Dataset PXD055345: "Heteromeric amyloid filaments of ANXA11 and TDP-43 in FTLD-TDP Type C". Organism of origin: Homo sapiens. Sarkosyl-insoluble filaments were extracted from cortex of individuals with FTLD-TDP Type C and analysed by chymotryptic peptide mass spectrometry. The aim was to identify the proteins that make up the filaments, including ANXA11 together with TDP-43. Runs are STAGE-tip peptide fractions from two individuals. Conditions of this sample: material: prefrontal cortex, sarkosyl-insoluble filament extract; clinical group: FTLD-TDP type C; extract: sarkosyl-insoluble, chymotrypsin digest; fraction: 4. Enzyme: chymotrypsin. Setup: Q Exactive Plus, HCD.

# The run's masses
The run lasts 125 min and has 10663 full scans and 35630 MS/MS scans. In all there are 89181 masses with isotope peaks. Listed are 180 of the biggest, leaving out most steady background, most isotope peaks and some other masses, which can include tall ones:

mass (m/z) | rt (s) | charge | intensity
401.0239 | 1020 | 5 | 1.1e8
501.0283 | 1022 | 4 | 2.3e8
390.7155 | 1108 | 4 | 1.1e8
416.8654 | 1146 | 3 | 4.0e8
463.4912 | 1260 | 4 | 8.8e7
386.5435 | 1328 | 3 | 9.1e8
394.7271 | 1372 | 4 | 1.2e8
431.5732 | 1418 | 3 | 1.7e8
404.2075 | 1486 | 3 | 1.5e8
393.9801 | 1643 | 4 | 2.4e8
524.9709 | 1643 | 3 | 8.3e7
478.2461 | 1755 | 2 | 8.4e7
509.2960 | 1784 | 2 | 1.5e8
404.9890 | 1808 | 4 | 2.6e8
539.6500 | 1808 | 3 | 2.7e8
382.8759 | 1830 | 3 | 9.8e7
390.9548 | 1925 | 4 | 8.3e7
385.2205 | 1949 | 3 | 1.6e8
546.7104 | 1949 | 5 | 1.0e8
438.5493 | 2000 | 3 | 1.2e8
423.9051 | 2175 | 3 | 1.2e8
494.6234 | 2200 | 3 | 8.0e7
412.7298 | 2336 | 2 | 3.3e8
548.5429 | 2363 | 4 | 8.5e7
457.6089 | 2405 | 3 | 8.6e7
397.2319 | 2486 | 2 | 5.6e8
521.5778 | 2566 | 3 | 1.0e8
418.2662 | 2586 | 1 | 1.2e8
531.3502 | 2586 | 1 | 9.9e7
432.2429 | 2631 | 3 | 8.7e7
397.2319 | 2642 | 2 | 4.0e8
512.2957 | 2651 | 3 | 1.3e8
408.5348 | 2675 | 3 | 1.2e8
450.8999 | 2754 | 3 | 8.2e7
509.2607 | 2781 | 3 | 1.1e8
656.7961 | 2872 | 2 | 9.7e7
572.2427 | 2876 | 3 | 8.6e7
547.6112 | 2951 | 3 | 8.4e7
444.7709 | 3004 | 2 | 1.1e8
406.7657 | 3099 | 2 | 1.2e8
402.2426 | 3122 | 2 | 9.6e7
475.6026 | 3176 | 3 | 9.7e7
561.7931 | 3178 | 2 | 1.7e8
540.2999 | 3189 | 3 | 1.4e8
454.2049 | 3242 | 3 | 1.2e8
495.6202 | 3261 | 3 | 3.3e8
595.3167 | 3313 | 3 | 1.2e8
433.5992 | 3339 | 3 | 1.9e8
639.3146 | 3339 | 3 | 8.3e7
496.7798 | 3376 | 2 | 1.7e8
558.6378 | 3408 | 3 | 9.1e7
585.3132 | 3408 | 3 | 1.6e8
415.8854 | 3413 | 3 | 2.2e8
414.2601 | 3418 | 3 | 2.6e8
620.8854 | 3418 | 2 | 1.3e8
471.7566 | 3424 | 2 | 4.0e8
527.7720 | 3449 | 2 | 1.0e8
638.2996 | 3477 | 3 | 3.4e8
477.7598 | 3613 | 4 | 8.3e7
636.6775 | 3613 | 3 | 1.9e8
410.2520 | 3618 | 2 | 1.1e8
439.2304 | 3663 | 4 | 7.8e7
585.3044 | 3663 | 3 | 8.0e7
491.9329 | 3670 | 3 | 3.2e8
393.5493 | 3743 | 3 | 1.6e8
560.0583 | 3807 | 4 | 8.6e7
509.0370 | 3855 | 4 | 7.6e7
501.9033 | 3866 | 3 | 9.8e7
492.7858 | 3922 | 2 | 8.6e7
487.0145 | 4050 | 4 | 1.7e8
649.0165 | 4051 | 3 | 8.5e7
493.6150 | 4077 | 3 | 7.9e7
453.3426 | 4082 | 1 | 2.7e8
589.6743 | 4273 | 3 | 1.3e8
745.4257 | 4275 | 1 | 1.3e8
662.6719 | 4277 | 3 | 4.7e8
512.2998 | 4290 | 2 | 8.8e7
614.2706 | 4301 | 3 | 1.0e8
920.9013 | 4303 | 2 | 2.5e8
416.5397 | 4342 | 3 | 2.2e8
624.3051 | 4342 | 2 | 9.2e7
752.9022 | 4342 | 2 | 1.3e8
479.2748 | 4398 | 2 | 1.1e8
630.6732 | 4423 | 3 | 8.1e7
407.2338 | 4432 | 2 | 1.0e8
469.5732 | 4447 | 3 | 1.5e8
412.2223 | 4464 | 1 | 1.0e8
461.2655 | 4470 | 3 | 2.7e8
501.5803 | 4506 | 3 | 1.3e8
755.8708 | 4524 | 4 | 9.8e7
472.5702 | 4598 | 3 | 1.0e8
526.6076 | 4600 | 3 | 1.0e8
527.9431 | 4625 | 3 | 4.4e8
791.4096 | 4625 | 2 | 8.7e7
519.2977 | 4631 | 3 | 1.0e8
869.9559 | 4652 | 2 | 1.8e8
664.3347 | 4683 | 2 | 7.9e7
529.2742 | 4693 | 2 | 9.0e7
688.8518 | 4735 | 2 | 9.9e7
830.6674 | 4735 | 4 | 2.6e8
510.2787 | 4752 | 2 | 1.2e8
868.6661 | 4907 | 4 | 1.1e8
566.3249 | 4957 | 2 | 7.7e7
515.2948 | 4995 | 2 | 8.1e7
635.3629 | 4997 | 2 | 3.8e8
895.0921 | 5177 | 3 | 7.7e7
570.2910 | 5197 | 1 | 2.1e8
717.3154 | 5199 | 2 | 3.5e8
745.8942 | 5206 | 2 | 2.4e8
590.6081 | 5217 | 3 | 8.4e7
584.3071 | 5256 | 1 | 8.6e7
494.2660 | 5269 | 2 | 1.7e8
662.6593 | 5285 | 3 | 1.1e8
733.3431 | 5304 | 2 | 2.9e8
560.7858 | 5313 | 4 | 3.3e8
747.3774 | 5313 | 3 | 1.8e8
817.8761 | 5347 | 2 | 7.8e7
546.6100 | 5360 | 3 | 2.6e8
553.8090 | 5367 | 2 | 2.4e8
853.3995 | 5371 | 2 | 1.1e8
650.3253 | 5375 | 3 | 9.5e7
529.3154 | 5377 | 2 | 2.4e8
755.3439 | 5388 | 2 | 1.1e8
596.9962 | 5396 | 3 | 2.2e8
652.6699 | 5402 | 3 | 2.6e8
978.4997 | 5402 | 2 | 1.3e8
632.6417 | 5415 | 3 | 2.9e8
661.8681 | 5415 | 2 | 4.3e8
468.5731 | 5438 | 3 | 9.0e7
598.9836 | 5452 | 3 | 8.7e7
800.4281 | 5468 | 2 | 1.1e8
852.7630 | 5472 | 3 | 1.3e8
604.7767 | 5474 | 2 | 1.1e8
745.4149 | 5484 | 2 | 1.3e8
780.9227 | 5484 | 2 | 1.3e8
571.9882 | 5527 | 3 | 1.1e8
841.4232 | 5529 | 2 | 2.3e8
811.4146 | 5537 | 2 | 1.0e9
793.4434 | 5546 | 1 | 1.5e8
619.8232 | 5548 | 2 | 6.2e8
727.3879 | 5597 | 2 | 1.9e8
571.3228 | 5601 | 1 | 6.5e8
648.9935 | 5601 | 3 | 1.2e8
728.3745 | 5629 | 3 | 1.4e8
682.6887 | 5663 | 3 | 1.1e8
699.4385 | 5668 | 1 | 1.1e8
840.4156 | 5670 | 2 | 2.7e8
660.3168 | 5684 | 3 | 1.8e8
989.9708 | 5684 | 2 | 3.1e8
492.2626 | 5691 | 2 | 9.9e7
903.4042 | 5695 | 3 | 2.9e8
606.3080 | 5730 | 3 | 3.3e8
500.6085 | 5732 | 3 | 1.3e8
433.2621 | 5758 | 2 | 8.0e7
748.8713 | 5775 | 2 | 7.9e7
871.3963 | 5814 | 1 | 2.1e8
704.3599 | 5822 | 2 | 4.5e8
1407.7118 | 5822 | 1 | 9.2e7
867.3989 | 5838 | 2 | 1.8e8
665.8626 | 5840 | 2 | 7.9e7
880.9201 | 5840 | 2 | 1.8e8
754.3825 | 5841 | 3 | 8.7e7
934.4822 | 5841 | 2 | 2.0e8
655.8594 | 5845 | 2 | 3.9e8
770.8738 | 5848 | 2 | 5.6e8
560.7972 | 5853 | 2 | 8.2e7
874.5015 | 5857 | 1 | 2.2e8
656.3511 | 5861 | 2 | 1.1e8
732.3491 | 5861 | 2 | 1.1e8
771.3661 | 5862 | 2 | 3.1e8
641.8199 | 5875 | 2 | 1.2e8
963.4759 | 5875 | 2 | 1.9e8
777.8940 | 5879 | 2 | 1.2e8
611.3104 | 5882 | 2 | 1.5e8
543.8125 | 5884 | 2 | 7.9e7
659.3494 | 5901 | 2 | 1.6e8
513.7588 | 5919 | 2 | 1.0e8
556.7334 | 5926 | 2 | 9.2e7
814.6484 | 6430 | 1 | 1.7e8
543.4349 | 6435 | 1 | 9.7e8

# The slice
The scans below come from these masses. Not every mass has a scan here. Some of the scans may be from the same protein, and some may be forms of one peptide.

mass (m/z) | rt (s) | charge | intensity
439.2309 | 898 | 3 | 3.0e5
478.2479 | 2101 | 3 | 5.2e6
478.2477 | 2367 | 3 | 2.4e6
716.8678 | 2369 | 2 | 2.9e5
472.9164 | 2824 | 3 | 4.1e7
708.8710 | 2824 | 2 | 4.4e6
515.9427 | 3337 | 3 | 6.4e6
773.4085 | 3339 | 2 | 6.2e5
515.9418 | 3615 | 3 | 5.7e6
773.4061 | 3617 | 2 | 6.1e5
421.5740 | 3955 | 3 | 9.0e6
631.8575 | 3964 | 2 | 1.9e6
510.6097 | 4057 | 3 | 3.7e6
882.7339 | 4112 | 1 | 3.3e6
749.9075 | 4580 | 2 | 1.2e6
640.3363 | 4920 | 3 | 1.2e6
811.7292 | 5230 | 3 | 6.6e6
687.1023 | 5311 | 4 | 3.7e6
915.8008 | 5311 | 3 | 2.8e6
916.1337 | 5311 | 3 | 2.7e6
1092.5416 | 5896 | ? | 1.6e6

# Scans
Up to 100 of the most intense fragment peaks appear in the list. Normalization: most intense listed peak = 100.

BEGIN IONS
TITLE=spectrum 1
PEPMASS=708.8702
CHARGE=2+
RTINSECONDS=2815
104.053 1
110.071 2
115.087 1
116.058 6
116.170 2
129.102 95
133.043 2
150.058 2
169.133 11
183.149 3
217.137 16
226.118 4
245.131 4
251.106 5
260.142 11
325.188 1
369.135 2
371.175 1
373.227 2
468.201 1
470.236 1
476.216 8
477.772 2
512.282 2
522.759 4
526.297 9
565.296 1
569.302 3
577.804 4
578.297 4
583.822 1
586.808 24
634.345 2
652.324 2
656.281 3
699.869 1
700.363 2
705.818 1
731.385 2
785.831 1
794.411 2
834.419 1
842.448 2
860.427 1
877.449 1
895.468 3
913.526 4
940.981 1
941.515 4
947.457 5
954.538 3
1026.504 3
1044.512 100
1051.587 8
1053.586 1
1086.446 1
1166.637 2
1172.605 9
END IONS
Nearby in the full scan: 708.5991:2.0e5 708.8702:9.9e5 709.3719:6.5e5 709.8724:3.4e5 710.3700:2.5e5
Assignment: LMKPSERVPGATM (prob. 99%)
Fragment annotation:
y10	1044.512
y11^2	586.808
a2	217.137
int. MK	260.142
y11	1172.605
y5	476.216
y2	251.106
y9	947.457
b2	245.131
b8	941.515
y11-NH3^2	578.297
y11-H2O^2	577.804
a8	913.526
y10^2	522.759
int. PGA	226.118
y10-H2O	1026.504
int. PSERV	569.302
y7	731.385
b11	1166.637
y1	150.058
b7	842.448
b12^2	634.345
b3	373.227
y12^2	652.324
imm. M	104.053
y8	860.427
b11^2	583.822
int. PSER	470.236
precursor-H2O^2	699.869
int. VPGA	325.188

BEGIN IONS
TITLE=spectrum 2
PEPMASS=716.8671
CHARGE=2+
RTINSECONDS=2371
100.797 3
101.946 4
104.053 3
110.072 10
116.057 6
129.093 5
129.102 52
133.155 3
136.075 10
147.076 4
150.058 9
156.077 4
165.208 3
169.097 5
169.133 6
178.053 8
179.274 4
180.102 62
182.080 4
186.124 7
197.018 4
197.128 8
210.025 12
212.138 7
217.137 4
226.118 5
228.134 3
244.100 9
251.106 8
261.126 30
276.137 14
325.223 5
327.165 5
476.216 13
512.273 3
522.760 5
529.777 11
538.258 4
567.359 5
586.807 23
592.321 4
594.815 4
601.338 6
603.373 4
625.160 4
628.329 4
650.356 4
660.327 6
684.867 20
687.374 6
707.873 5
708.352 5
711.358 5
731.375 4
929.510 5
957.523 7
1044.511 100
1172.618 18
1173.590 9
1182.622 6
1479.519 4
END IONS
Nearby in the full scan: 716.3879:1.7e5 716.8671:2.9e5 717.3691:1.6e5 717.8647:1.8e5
Relative to scan 1, the neutral mass is about 15.99 Da heavier. The peaks in common include scan 1's y1, y2, y5, y7, y10, y10^2, y11 and y11^2. Shifted by that mass, divided by the ion's charge: that scan's b2 to 261.126, b8 to 957.523, b11 to 1182.622, y12^2 to 660.327.
Assignment: LM[+15.9949]KPSERVPGATM (prob. 99%)
Fragment annotation:
y10	1044.511
b2	261.126
y11^2	586.807
precursor-CH4SO^2	684.867
y11	1172.618
y5	476.216
y1	150.058
b2-CH4SO	197.128
y2	251.106
b8	957.523
b11	1182.622
y12^2	660.327
b3-CH4SO	325.223
int. PGA	226.118
int. PGAT	327.165
precursor-NH3^2	708.352
y10^2	522.760
y12-CH4SO^2	628.329
y7	731.375
imm. M	104.053

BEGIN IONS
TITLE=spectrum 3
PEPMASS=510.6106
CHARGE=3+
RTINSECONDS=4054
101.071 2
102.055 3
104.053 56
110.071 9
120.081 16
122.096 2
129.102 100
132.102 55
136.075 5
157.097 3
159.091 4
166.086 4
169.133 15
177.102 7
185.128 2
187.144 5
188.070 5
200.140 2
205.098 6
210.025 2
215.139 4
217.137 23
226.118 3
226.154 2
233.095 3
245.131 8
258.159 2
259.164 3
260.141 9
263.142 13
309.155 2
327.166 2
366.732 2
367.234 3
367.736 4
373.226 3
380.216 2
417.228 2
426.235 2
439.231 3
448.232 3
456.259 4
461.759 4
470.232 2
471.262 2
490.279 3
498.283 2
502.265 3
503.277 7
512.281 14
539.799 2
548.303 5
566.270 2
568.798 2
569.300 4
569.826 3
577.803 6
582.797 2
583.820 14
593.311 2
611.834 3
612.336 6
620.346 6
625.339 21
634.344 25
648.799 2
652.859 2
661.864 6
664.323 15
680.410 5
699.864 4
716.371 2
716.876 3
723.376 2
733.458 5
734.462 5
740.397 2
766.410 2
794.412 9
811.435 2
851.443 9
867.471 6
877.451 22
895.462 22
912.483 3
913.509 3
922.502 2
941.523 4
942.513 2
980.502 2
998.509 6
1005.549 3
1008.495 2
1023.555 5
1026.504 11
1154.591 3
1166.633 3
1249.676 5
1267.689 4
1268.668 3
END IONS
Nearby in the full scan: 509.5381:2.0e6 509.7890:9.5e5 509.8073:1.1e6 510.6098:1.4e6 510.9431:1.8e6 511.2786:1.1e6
Relative to scan 1, this peptide measures about 113.08 Da heavier. The peaks in common include scan 1's b2, b3, b8, b11, b11^2 and b12^2. Moved by the same mass: scan 1's y1 to 263.142 (y2 here).
Assignment: LMKPSERVPGATML (prob. 99%)
Fragment annotation:
imm. M	104.053
y1	132.102
b12^2	634.344
a2	217.137
b12-H2O^2	625.339
b11^2	583.820
y2	263.142
b2	245.131
b10^2	548.303
b12-H2O	1249.676
int. PSERV	569.300
b13^2	699.864
b12	1267.689
b8	941.523
b11	1166.633
int. PGA	226.118
imm. E	102.055
b3	373.226
y12-NH3	1268.668
b8^2	471.262
int. PGAT	327.166
int. PSER	470.232

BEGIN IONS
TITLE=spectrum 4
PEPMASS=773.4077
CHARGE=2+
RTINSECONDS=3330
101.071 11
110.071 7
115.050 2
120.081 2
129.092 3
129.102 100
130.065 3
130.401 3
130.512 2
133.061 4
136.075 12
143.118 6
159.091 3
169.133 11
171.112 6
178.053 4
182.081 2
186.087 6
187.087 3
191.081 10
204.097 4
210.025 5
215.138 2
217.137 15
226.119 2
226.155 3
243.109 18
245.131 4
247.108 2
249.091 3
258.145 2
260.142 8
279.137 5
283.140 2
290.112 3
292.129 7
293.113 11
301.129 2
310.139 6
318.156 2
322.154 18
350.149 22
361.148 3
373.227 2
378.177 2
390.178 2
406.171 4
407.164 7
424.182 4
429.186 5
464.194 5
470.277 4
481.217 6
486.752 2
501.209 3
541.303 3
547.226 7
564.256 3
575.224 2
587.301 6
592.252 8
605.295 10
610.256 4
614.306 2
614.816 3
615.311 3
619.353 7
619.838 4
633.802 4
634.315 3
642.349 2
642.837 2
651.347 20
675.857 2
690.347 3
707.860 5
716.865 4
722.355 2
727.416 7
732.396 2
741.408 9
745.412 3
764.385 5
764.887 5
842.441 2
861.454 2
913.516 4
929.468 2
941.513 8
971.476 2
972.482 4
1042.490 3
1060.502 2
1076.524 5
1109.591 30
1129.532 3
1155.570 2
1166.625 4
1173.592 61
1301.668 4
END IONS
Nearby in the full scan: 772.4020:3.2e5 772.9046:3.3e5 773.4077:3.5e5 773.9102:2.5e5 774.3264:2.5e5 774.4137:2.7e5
Against scan 3, the neutral mass is about 15.99 Da heavier. The peaks in common include scan 3's b2, b3, b8 and b11. Shifted by that mass, divided by the ion's charge: that scan's b13^2 to 707.860, y2 to 279.137.
Assignment: LMKPSERVPGATM[+15.9949]L (prob. 99%)
Fragment annotation:
y11	1173.592
y11-CH4SO	1109.591
y12^2	651.347
a2	217.137
y6	605.295
precursor-CH4SO^2	741.408
b8	941.513
y11^2	587.301
b13^2	707.860
precursor-NH3^2	764.887
y2	279.137
y10	1076.524
b11	1166.625
b2	245.131
y12	1301.668
y9-NH3	972.482
b4	470.277
y13^2	716.865
y2-CH4SO	215.138
b7	842.441
int. PGA	226.119
y12-H2O^2	642.349
y11-H2O	1155.570
y12-NH3^2	642.837
y9-NH3^2	486.752
b3	373.227

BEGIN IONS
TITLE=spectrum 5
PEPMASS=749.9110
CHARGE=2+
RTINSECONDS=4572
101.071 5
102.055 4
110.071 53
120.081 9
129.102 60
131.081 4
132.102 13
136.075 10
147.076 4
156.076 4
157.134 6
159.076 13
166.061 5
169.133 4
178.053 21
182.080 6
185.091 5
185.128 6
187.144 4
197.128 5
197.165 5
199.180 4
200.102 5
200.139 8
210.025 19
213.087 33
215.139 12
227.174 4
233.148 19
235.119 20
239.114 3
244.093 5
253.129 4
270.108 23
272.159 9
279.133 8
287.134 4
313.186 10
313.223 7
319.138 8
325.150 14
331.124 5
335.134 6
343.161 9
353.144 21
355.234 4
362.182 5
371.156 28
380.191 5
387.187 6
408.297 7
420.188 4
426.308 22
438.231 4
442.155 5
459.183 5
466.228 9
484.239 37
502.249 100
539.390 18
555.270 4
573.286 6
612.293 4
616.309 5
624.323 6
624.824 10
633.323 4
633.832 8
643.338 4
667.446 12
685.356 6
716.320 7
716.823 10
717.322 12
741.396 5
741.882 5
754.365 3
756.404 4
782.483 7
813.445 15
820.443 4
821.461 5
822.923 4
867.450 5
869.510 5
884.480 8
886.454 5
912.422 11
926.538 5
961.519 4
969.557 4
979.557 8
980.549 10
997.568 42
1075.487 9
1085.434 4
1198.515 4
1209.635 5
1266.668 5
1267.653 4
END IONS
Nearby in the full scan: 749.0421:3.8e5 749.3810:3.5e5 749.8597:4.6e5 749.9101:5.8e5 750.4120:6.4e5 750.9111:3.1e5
Assignment: LAKLLQDSGAPDGTL (prob. 99%)
Fragment annotation:
y5	502.249
b10	997.568
y5-H2O	484.239
int. PDGT	371.156
int. PDG	270.108
b4	426.308
y2	233.148
b5	539.390
y1	132.102
y2-H2O	215.139
b6	667.446
b13-H2O^2	624.824
b10-NH3	980.549
y3-H2O	272.159
b13^2	633.832
b10-H2O	979.557
b4-H2O	408.297
b3	313.223
b7	782.483
a2	157.134
y4-H2O	387.187
y6	573.286
b2	185.128
b9	926.538
int. QDS	331.124
b8	869.510
precursor-NH3^2	741.396
b12	1209.635
b13	1266.668
imm. Q	101.071
y6-H2O	555.270
int. LLQ	355.234
y7-H2O	612.293

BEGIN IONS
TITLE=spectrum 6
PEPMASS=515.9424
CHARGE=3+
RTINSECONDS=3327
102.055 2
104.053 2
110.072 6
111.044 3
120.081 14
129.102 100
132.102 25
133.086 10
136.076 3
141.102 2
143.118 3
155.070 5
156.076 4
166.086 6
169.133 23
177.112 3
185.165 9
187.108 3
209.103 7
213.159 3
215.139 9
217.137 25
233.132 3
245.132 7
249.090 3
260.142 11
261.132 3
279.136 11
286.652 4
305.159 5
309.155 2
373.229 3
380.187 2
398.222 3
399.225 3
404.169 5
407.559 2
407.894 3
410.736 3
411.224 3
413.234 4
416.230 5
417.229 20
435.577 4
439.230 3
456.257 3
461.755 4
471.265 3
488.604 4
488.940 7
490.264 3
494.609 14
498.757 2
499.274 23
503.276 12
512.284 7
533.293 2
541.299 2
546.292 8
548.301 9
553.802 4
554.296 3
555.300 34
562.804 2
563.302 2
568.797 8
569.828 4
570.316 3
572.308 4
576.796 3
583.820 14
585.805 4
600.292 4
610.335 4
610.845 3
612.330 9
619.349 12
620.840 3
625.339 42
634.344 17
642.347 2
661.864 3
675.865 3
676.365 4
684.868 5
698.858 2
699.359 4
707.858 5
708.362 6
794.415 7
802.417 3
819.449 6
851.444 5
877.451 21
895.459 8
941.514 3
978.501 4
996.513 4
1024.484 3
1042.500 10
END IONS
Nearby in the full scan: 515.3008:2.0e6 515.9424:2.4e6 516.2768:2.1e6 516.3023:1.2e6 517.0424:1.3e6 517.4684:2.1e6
Same neutral mass as scan 4, at another charge and at about the same time. The peaks in common include that scan's b2, b3, b8, b13^2 and y2.
Assignment: LMKPSERVPGATM[+15.9949]L (prob. 99%)
Fragment annotation:
b12-H2O^2	625.339
a2	217.137
y1	132.102
b12^2	634.344
precursor-CH4SO^3	494.609
b11^2	583.820
y2	279.136
y2-CH4SO	215.139
b10^2	548.301
b2	245.132
b13^2 13C	708.362
b13^2	707.858
b13-H2O^2 13C	699.359
b8	941.514
b8^2	471.265
b3	373.229
imm. M	104.053
imm. E	102.055
b13-H2O^2	698.858
y6-CH4SO	541.299
y12-H2O^2	642.347
y3	380.187

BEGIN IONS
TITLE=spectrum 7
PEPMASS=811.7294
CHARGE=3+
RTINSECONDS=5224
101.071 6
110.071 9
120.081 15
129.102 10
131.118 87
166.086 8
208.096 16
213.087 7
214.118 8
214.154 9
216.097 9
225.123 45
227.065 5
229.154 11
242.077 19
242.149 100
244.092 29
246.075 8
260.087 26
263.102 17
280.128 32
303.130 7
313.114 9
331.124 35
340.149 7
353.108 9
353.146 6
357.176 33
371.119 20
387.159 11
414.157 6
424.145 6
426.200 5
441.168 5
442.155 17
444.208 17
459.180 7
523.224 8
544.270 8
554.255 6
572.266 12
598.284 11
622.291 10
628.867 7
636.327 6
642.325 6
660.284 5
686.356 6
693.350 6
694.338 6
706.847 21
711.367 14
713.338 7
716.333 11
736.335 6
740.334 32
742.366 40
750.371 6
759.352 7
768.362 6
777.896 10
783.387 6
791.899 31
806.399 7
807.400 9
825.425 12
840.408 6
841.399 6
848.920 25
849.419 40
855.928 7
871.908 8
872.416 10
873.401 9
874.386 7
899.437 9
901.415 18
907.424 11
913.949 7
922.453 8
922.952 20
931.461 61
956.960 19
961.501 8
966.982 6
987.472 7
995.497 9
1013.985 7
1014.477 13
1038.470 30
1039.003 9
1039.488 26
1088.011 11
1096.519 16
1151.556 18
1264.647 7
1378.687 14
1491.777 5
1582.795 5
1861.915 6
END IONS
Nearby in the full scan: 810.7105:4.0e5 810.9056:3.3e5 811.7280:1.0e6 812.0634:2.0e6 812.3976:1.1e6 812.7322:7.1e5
Assignment: LQDSGAPDGTLNIIHGQHEAVNF (prob. 99%)
Fragment annotation:
b2	242.149
y17^2	931.461
b2-NH3	225.123
int. QDS	331.124
b3	357.176
y2	280.128
y9	1038.470
int. DSG	260.087
y17-NH3^2	922.952
int. DSG-H2O	242.077
y8	901.415
y10	1151.556
b4	444.208
y2-NH3	263.102
y21^2	1096.519
imm. F	120.081
y12	1378.687
b6	572.266
y15^2	825.425
y6	716.333
int. PDGTLN	598.284
y21-NH3^2	1088.011
int. SGA	216.097
imm. H	110.071
a2	214.154
y19^2	995.497
y20^2	1039.003
int. QDS-H2O	313.114
y17-H2O^2	922.453
a6	544.270
y1	166.086
b3-NH3	340.149
y11	1264.647
imm. Q	101.071
b6-H2O	554.255
y18^2	966.982
y17	1861.915
y13	1491.777
b4-H2O	426.200

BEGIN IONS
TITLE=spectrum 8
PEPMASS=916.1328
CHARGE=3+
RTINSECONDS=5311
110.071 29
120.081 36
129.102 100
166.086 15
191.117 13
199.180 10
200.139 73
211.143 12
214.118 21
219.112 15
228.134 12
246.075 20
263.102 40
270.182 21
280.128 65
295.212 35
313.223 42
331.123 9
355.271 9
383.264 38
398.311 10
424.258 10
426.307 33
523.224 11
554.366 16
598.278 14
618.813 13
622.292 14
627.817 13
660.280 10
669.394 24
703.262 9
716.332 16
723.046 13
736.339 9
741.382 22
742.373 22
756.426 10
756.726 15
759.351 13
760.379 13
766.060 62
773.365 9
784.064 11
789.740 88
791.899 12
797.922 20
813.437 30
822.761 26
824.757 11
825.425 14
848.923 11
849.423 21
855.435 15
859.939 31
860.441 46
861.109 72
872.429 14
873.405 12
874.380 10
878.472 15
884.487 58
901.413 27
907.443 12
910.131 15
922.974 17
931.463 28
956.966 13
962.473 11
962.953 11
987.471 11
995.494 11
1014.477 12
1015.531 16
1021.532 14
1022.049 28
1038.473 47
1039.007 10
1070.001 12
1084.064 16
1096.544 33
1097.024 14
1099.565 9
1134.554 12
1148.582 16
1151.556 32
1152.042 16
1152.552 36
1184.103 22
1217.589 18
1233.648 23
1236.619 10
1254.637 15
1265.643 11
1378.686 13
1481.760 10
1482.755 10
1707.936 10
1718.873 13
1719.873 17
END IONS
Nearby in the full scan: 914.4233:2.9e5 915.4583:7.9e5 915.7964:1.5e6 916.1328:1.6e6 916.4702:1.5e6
Assignment: AKLLQDSGAPDGTLNIIHGQHEAVNF with an M+1 precursor (prob. 99%)
Fragment annotation:
b2	200.139
y2	280.128
b9	884.487
y9	1038.473
b3	313.223
y2-NH3	263.102
y22-NH3^2 13C	1152.552
imm. F	120.081
b3-H2O	295.212
b4	426.307
y10	1151.556
b8	813.437
imm. H	110.071
y17^2	931.463
y8	901.413
b6	669.394
b24^2	1233.648
b23^2	1184.103
b15^2	741.382
y24^3	849.423
int. VN	214.118
b16^2	797.922
b5	554.366
b22^2	1148.582
y6	716.332
b20^2	1015.531
y22-NH3^2	1152.042
b21^2	1084.064
y1	166.086
precursor-NH3^3	910.131
b13	1254.637
y15^2	825.425
int. PDGTLN	598.278
y12	1378.686
b13^2	627.817
b13-H2O^2	618.813
int. LN	228.134
y19^2	995.494
a4	398.311
b7	756.426
b13-H2O	1236.619
b15 13C	1482.755
b15	1481.760
y20^2	1039.007
b17	1707.936
int. KLL	355.271
int. QDS	331.123

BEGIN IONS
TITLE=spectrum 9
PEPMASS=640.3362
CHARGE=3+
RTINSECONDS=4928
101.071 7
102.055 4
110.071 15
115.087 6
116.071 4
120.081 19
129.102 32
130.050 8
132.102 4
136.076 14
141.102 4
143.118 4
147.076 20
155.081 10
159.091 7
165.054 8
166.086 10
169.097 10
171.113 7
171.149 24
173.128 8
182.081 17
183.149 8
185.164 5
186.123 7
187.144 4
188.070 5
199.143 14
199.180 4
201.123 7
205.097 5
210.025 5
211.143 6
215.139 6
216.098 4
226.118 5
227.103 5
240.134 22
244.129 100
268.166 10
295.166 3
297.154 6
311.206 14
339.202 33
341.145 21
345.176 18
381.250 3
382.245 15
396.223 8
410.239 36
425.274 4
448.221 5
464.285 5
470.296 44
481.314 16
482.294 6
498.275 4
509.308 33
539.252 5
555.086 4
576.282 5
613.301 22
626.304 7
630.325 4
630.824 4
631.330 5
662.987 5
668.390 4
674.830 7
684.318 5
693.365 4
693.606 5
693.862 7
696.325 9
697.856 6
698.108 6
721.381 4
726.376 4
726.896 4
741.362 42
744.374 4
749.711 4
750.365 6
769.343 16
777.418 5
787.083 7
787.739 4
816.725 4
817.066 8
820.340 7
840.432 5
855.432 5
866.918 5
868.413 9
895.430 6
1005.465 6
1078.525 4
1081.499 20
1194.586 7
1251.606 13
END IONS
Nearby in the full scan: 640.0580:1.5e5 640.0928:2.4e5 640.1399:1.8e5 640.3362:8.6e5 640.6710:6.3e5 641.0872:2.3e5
Assignment: RVNAGDQPGADLGPLITPQ (prob. 99%)
Fragment annotation:
y2	244.129
b7	741.362
b6	613.301
int. DQP	341.145
b11	1081.499
y1	147.076
b2-NH3^2	120.081
y3	345.176
b13	1251.606
int. LGP	268.166
y1-NH3	130.050
imm. Q	101.071
b12	1194.586
b13^2	626.304
b14^2	674.830
b9	895.430
y2-H2O	226.118
y2-NH3	227.103
b9^2	448.221
int. PLIT	425.274
b5	498.275
y6	668.390
int. LGPL	381.250

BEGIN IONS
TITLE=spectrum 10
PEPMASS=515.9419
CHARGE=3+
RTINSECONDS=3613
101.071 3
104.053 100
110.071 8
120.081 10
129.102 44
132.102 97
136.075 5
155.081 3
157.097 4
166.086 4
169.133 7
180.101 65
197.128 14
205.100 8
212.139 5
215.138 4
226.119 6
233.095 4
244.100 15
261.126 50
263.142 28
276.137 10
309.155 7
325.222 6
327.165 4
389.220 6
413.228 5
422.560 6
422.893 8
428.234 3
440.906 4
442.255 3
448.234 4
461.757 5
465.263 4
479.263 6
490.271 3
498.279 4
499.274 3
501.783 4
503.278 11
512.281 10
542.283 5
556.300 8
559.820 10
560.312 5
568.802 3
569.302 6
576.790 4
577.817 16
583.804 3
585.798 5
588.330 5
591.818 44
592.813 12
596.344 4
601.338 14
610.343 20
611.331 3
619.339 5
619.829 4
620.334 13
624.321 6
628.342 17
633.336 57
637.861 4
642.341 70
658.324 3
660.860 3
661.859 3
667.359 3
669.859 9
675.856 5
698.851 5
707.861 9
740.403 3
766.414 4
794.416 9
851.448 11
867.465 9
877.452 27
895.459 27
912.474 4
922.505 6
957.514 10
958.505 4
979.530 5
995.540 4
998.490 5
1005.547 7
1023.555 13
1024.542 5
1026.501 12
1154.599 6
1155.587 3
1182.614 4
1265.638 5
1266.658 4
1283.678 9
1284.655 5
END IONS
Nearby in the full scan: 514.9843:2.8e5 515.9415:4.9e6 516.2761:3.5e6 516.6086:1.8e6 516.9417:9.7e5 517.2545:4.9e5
Relative to scan 3, the neutral mass is about 15.99 Da heavier. Shared peaks include scan 3's y1 and y2. Shifted by that mass, divided by the ion's charge: scan 3's b2 to 261.126, b3 to 389.220, b8 to 957.514, b8^2 to 479.263, b10^2 to 556.300.
Assignment: LM[+15.9949]KPSERVPGATML (prob. 99%)
Fragment annotation:
imm. M	104.053
y1	132.102
b12^2	642.341
b12-H2O^2	633.336
b2	261.126
b11^2	591.818
y2	263.142
b2-CH4SO	197.128
b8	957.514
int. M[+15.9949]K	276.137
b12	1283.678
b13^2	707.861
b10^2	556.300
int. TM-CO	205.100
int. PGA	226.119
b3-CH4SO	325.222
b3	389.220
b8^2	479.263
int. PSERV	569.302
b13-H2O^2	698.851
int. TM	233.095
b12-NH3	1266.658
int. PGAT	327.165
int. PG	155.081

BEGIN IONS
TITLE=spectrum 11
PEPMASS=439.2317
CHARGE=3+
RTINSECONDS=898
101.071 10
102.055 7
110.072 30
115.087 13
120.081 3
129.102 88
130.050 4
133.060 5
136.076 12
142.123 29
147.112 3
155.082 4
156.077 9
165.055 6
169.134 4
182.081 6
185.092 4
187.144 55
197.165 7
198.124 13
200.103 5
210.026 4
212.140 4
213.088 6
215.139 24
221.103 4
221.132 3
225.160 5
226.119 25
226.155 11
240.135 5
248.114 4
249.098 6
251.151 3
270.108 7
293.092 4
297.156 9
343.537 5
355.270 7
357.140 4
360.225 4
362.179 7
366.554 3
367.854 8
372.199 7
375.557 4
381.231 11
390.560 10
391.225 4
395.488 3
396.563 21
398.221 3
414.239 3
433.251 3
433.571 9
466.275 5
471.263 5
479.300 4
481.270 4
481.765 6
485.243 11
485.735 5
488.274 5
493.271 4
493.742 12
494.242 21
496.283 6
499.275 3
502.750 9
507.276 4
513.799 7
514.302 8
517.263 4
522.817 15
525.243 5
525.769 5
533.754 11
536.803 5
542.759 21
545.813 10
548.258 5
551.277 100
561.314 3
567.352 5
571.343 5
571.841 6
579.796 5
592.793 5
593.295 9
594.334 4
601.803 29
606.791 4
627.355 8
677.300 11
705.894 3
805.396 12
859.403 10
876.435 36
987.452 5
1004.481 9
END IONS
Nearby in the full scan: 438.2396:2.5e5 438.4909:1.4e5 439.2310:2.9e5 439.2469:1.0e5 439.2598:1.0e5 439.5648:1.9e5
Assignment: ITPQAKERVC[+57.0215]N (prob. 99%)
Fragment annotation:
y9^2	551.277
a2	187.144
y7	876.435
y10^2	601.803
b2	215.139
y8-NH3^2	494.242
y9-NH3^2	542.759
y6	805.396
y8-H2O^2	493.742
y5	677.300
y7-NH3	859.403
imm. Q	101.071
y8^2	502.750
y8	1004.481
y10-NH3^2	593.295
int. PQA	297.156
y9^3	367.854
imm. E	102.055
y10-H2O^2	592.793
y4	548.258
y1	133.060
b5-H2O	493.271
y2	293.092

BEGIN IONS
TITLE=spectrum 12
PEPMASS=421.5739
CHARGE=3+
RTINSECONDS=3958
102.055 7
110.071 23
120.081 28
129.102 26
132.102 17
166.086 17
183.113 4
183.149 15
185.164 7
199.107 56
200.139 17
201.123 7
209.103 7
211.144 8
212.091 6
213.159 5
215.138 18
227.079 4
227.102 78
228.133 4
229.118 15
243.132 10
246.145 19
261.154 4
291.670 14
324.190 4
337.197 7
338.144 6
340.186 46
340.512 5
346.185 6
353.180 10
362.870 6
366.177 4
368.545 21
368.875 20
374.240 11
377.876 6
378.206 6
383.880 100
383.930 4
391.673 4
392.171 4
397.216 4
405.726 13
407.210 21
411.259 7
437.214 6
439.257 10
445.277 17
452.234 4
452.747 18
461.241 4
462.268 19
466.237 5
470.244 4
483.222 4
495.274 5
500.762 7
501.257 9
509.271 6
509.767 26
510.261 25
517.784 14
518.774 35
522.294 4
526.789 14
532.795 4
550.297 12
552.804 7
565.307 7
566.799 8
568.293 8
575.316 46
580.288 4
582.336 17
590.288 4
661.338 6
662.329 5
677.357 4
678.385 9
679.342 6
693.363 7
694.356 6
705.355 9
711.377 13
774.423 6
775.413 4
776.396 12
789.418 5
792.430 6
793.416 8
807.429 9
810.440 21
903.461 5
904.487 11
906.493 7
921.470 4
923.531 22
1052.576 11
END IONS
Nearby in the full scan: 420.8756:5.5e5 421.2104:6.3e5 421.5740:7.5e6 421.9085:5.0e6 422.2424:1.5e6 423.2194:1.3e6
Assignment: LPELVEHAKNL (prob. 99%)
Fragment annotation:
y10^3	383.880
y10^2	575.316
b3	340.186
imm. H	110.071
y8	923.531
y7	810.440
y2	246.145
y8^2	462.268
y5	582.336
y1	132.102
y4	445.277
y2-NH3	229.118
a2	183.149
y9^2	526.789
y5^2	291.670
y9-H2O^2	517.784
y6	711.377
y7^2	405.726
y9	1052.576
y3	374.240
int. PELV	439.257
int. PELVEH	705.355
int. PELVE	568.293
y10-NH3^2	566.799
y7-NH3	793.416
b2	211.144
y6-H2O	693.363
y5-NH3	565.307
int. HAK	337.197
imm. E	102.055
y6-NH3	694.356
y7-H2O	792.430
int. VEHA	437.214
int. EHA	338.144
int. EHAK	466.237
y7-NH3^2	397.216
y2-H2O	228.133
int. VEH	366.177

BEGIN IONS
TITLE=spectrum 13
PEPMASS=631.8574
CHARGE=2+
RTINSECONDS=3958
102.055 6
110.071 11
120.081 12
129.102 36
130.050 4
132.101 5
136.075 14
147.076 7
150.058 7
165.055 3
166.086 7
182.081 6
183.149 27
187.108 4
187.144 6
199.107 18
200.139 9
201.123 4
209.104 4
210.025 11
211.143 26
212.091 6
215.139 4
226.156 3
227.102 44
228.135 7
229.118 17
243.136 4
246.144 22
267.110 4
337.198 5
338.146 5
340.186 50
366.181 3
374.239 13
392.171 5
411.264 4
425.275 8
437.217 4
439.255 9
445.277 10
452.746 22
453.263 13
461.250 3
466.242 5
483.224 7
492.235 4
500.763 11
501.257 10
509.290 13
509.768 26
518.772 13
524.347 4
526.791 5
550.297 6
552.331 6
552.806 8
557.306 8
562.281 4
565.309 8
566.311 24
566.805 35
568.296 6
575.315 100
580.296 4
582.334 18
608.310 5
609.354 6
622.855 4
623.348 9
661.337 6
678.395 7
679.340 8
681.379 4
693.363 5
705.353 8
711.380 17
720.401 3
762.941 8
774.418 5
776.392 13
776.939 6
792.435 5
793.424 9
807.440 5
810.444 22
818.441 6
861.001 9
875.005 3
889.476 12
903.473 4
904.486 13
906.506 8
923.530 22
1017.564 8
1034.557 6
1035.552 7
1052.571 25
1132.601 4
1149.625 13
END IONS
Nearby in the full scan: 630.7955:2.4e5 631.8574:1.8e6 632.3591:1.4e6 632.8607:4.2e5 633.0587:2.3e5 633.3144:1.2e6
The same neutral mass as scan 12, in a different charge state and at about the same time. The peaks in common include scan 12's y4, y5, y6, y7, y8, y9, y9^2 and y10^2.
Assignment: LPELVEHAKNL (prob. 99%)
Fragment annotation:
y10^2	575.315
b3	340.186
int. PE	227.102
y10-NH3^2	566.805
a2	183.149
b2	211.143
y9	1052.571
b10^2	566.311
y8	923.530
y7	810.444
y2	246.144
y5	582.334
int. PE-CO	199.107
y2-NH3	229.118
y6	711.380
y3	374.239
y10	1149.625
b9^2	509.290
b8	889.476
imm. H	110.071
y4	445.277
y7-NH3	793.424
int. PELV	439.255
int. AK	200.139
precursor-NH3^2	623.348
b9	1017.564
int. PELVEH	705.353
y5-NH3	565.309
b10-H2O^2	557.306
y8-NH3	906.506
y2-H2O	228.135
y9-NH3	1035.552
int. PELVE	568.296
y9-H2O	1034.557
b7	818.441
imm. E	102.055
int. HAK	337.198
y1	132.101
y6-H2O	693.363
y9^2	526.791
int. EHA	338.146
y7-H2O	792.435
int. EHAK	466.242
b6	681.379
int. HA	209.104
y10-NH3	1132.601
int. VEHA	437.217
precursor-H2O^2	622.855
int. EH	267.110

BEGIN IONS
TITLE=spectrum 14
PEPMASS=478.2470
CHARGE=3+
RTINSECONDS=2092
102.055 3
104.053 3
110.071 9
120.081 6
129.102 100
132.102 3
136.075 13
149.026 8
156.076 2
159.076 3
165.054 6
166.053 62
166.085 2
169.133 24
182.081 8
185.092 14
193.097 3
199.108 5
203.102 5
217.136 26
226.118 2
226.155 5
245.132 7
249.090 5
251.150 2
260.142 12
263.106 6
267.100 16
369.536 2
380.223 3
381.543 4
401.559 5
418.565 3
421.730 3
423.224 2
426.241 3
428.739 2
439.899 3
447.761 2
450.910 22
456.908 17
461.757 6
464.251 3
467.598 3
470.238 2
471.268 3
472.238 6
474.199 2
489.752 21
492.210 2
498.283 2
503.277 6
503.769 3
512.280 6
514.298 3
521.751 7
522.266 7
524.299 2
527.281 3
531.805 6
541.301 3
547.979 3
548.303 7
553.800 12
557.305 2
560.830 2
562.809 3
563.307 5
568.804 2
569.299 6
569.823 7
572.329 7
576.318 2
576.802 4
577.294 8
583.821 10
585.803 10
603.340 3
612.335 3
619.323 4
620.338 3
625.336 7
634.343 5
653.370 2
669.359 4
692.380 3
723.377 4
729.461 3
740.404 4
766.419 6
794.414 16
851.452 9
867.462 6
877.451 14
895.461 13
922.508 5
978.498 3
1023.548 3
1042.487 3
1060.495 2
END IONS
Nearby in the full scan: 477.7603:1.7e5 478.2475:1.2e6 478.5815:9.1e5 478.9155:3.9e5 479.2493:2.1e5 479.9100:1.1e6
Against scan 1, this peptide measures about 15.99 Da heavier. The peaks in common include scan 1's b2, b11^2 and b12^2. Shifted by that mass: that scan's y1 to 166.053, y2 to 267.100, y5 to 492.210, y10 to 1060.495.
Assignment: LMKPSERVPGATM[+15.9949] (prob. 99%)
Fragment annotation:
y1	166.053
a2	217.136
y2	267.100
y11-H2O^2	585.803
b11^2	583.821
b10^2	548.303
y10-H2O^2	521.751
b12-H2O^2	625.336
b2	245.132
precursor-H2O^3	472.238
int. PSERV	569.299
y2-CH4SO	203.102
y2-H2O	249.090
b12^2	634.343
imm. E	102.055
b7^2	421.730
y10-H2O	1042.487
imm. M	104.053
b8^2	471.268
y6-CH4SO	527.281
int. PSER	470.238
int. PGA	226.118
y5	492.210
b5	557.305
y10	1060.495
y5-H2O	474.199

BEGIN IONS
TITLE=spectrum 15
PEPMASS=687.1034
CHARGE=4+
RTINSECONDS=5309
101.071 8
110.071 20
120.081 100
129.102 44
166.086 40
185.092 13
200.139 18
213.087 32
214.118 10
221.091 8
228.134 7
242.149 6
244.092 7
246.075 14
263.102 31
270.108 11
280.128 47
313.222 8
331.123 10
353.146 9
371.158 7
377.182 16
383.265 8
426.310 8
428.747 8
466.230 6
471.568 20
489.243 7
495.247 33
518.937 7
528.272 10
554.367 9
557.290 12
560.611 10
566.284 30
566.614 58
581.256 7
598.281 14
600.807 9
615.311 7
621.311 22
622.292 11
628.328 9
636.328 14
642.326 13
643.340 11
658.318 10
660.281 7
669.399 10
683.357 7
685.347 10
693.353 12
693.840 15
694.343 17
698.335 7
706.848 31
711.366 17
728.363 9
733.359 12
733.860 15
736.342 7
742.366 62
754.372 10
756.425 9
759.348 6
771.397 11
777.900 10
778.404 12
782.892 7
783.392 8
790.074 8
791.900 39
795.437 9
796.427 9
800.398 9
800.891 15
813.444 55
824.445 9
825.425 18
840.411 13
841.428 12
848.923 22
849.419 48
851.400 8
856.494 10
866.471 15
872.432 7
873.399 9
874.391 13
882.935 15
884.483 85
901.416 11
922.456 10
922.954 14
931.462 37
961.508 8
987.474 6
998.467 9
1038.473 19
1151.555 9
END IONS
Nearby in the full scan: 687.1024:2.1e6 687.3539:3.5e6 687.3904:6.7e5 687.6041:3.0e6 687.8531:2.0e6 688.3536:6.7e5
Compared with scan 7, this peptide measures about 312.22 Da heavier. Recurring here: scan 7's y1, y2, y8, y9, y10, y15^2 and y17^2. Shifted by that mass: scan 7's b2 to 554.367 (b5 here), b4 to 756.425 (b7 here), b6 to 884.483 (b9 here).
Assignment: AKLLQDSGAPDGTLNIIHGQHEAVNF (prob. 99%)
Fragment annotation:
imm. F	120.081
b9	884.483
b8	813.444
y24^3	849.419
y2	280.128
y1	166.086
y17^2	931.462
int. PD	213.087
y2-NH3	263.102
y17^3	621.311
imm. H	110.071
y9	1038.473
y15^2	825.425
b2	200.139
b9-H2O	866.471
y16^2	882.935
int. PDGTLN	598.281
y17-NH3^2	922.954
int. PD-CO	185.092
y8	901.416
int. PDG	270.108
int. VN	214.118
int. QDS	331.123
y17-H2O^2	922.456
b5	554.367
y10	1151.555
b8-H2O	795.437
b7	756.425
imm. Q	101.071
b4	426.310
b3	313.222
int. LN	228.134
int. PDGT	371.158
int. QD	244.092
int. LQ	242.149

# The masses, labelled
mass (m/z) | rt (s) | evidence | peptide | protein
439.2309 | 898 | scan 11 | ITPQAKERVC[+57.0215]N | ALDH6A1
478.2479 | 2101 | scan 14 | LMKPSERVPGATM[+15.9949] | ALDH6A1
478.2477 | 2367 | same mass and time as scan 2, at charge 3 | LM[+15.9949]KPSERVPGATM | ALDH6A1
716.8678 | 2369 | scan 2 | LM[+15.9949]KPSERVPGATM | ALDH6A1
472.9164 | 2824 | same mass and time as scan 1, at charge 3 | LMKPSERVPGATM | ALDH6A1
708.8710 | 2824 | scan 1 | LMKPSERVPGATM | ALDH6A1
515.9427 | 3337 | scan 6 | LMKPSERVPGATM[+15.9949]L | ALDH6A1
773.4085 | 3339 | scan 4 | LMKPSERVPGATM[+15.9949]L | ALDH6A1
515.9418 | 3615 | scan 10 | LM[+15.9949]KPSERVPGATML | ALDH6A1
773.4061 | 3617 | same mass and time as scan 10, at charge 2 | LM[+15.9949]KPSERVPGATML | ALDH6A1
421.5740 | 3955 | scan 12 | LPELVEHAKNL | ALDH6A1
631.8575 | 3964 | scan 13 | LPELVEHAKNL | ALDH6A1
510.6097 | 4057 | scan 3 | LMKPSERVPGATML | ALDH6A1
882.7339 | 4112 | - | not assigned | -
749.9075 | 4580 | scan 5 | LAKLLQDSGAPDGTL | ALDH6A1
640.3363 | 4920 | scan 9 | RVNAGDQPGADLGPLITPQ | ALDH6A1
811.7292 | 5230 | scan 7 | LQDSGAPDGTLNIIHGQHEAVNF | ALDH6A1
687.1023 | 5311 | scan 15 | AKLLQDSGAPDGTLNIIHGQHEAVNF | ALDH6A1
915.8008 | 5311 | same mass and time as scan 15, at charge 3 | AKLLQDSGAPDGTLNIIHGQHEAVNF | ALDH6A1
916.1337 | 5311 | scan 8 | AKLLQDSGAPDGTLNIIHGQHEAVNF with an M+1 precursor | ALDH6A1
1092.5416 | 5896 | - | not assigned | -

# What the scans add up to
- Scans 1, 2, 3, 4, 5, 6, 7, 8, 9, 10, 11, 12, 13, 14 and 15: 8 peptides of Methylmalonate-semialdehyde/malonate-semialdehyde dehydrogenase [acylating], mitochondrial (ALDH6A1, Q02252). These scans cover residues 207-247 and 333-369 of its 535 residues.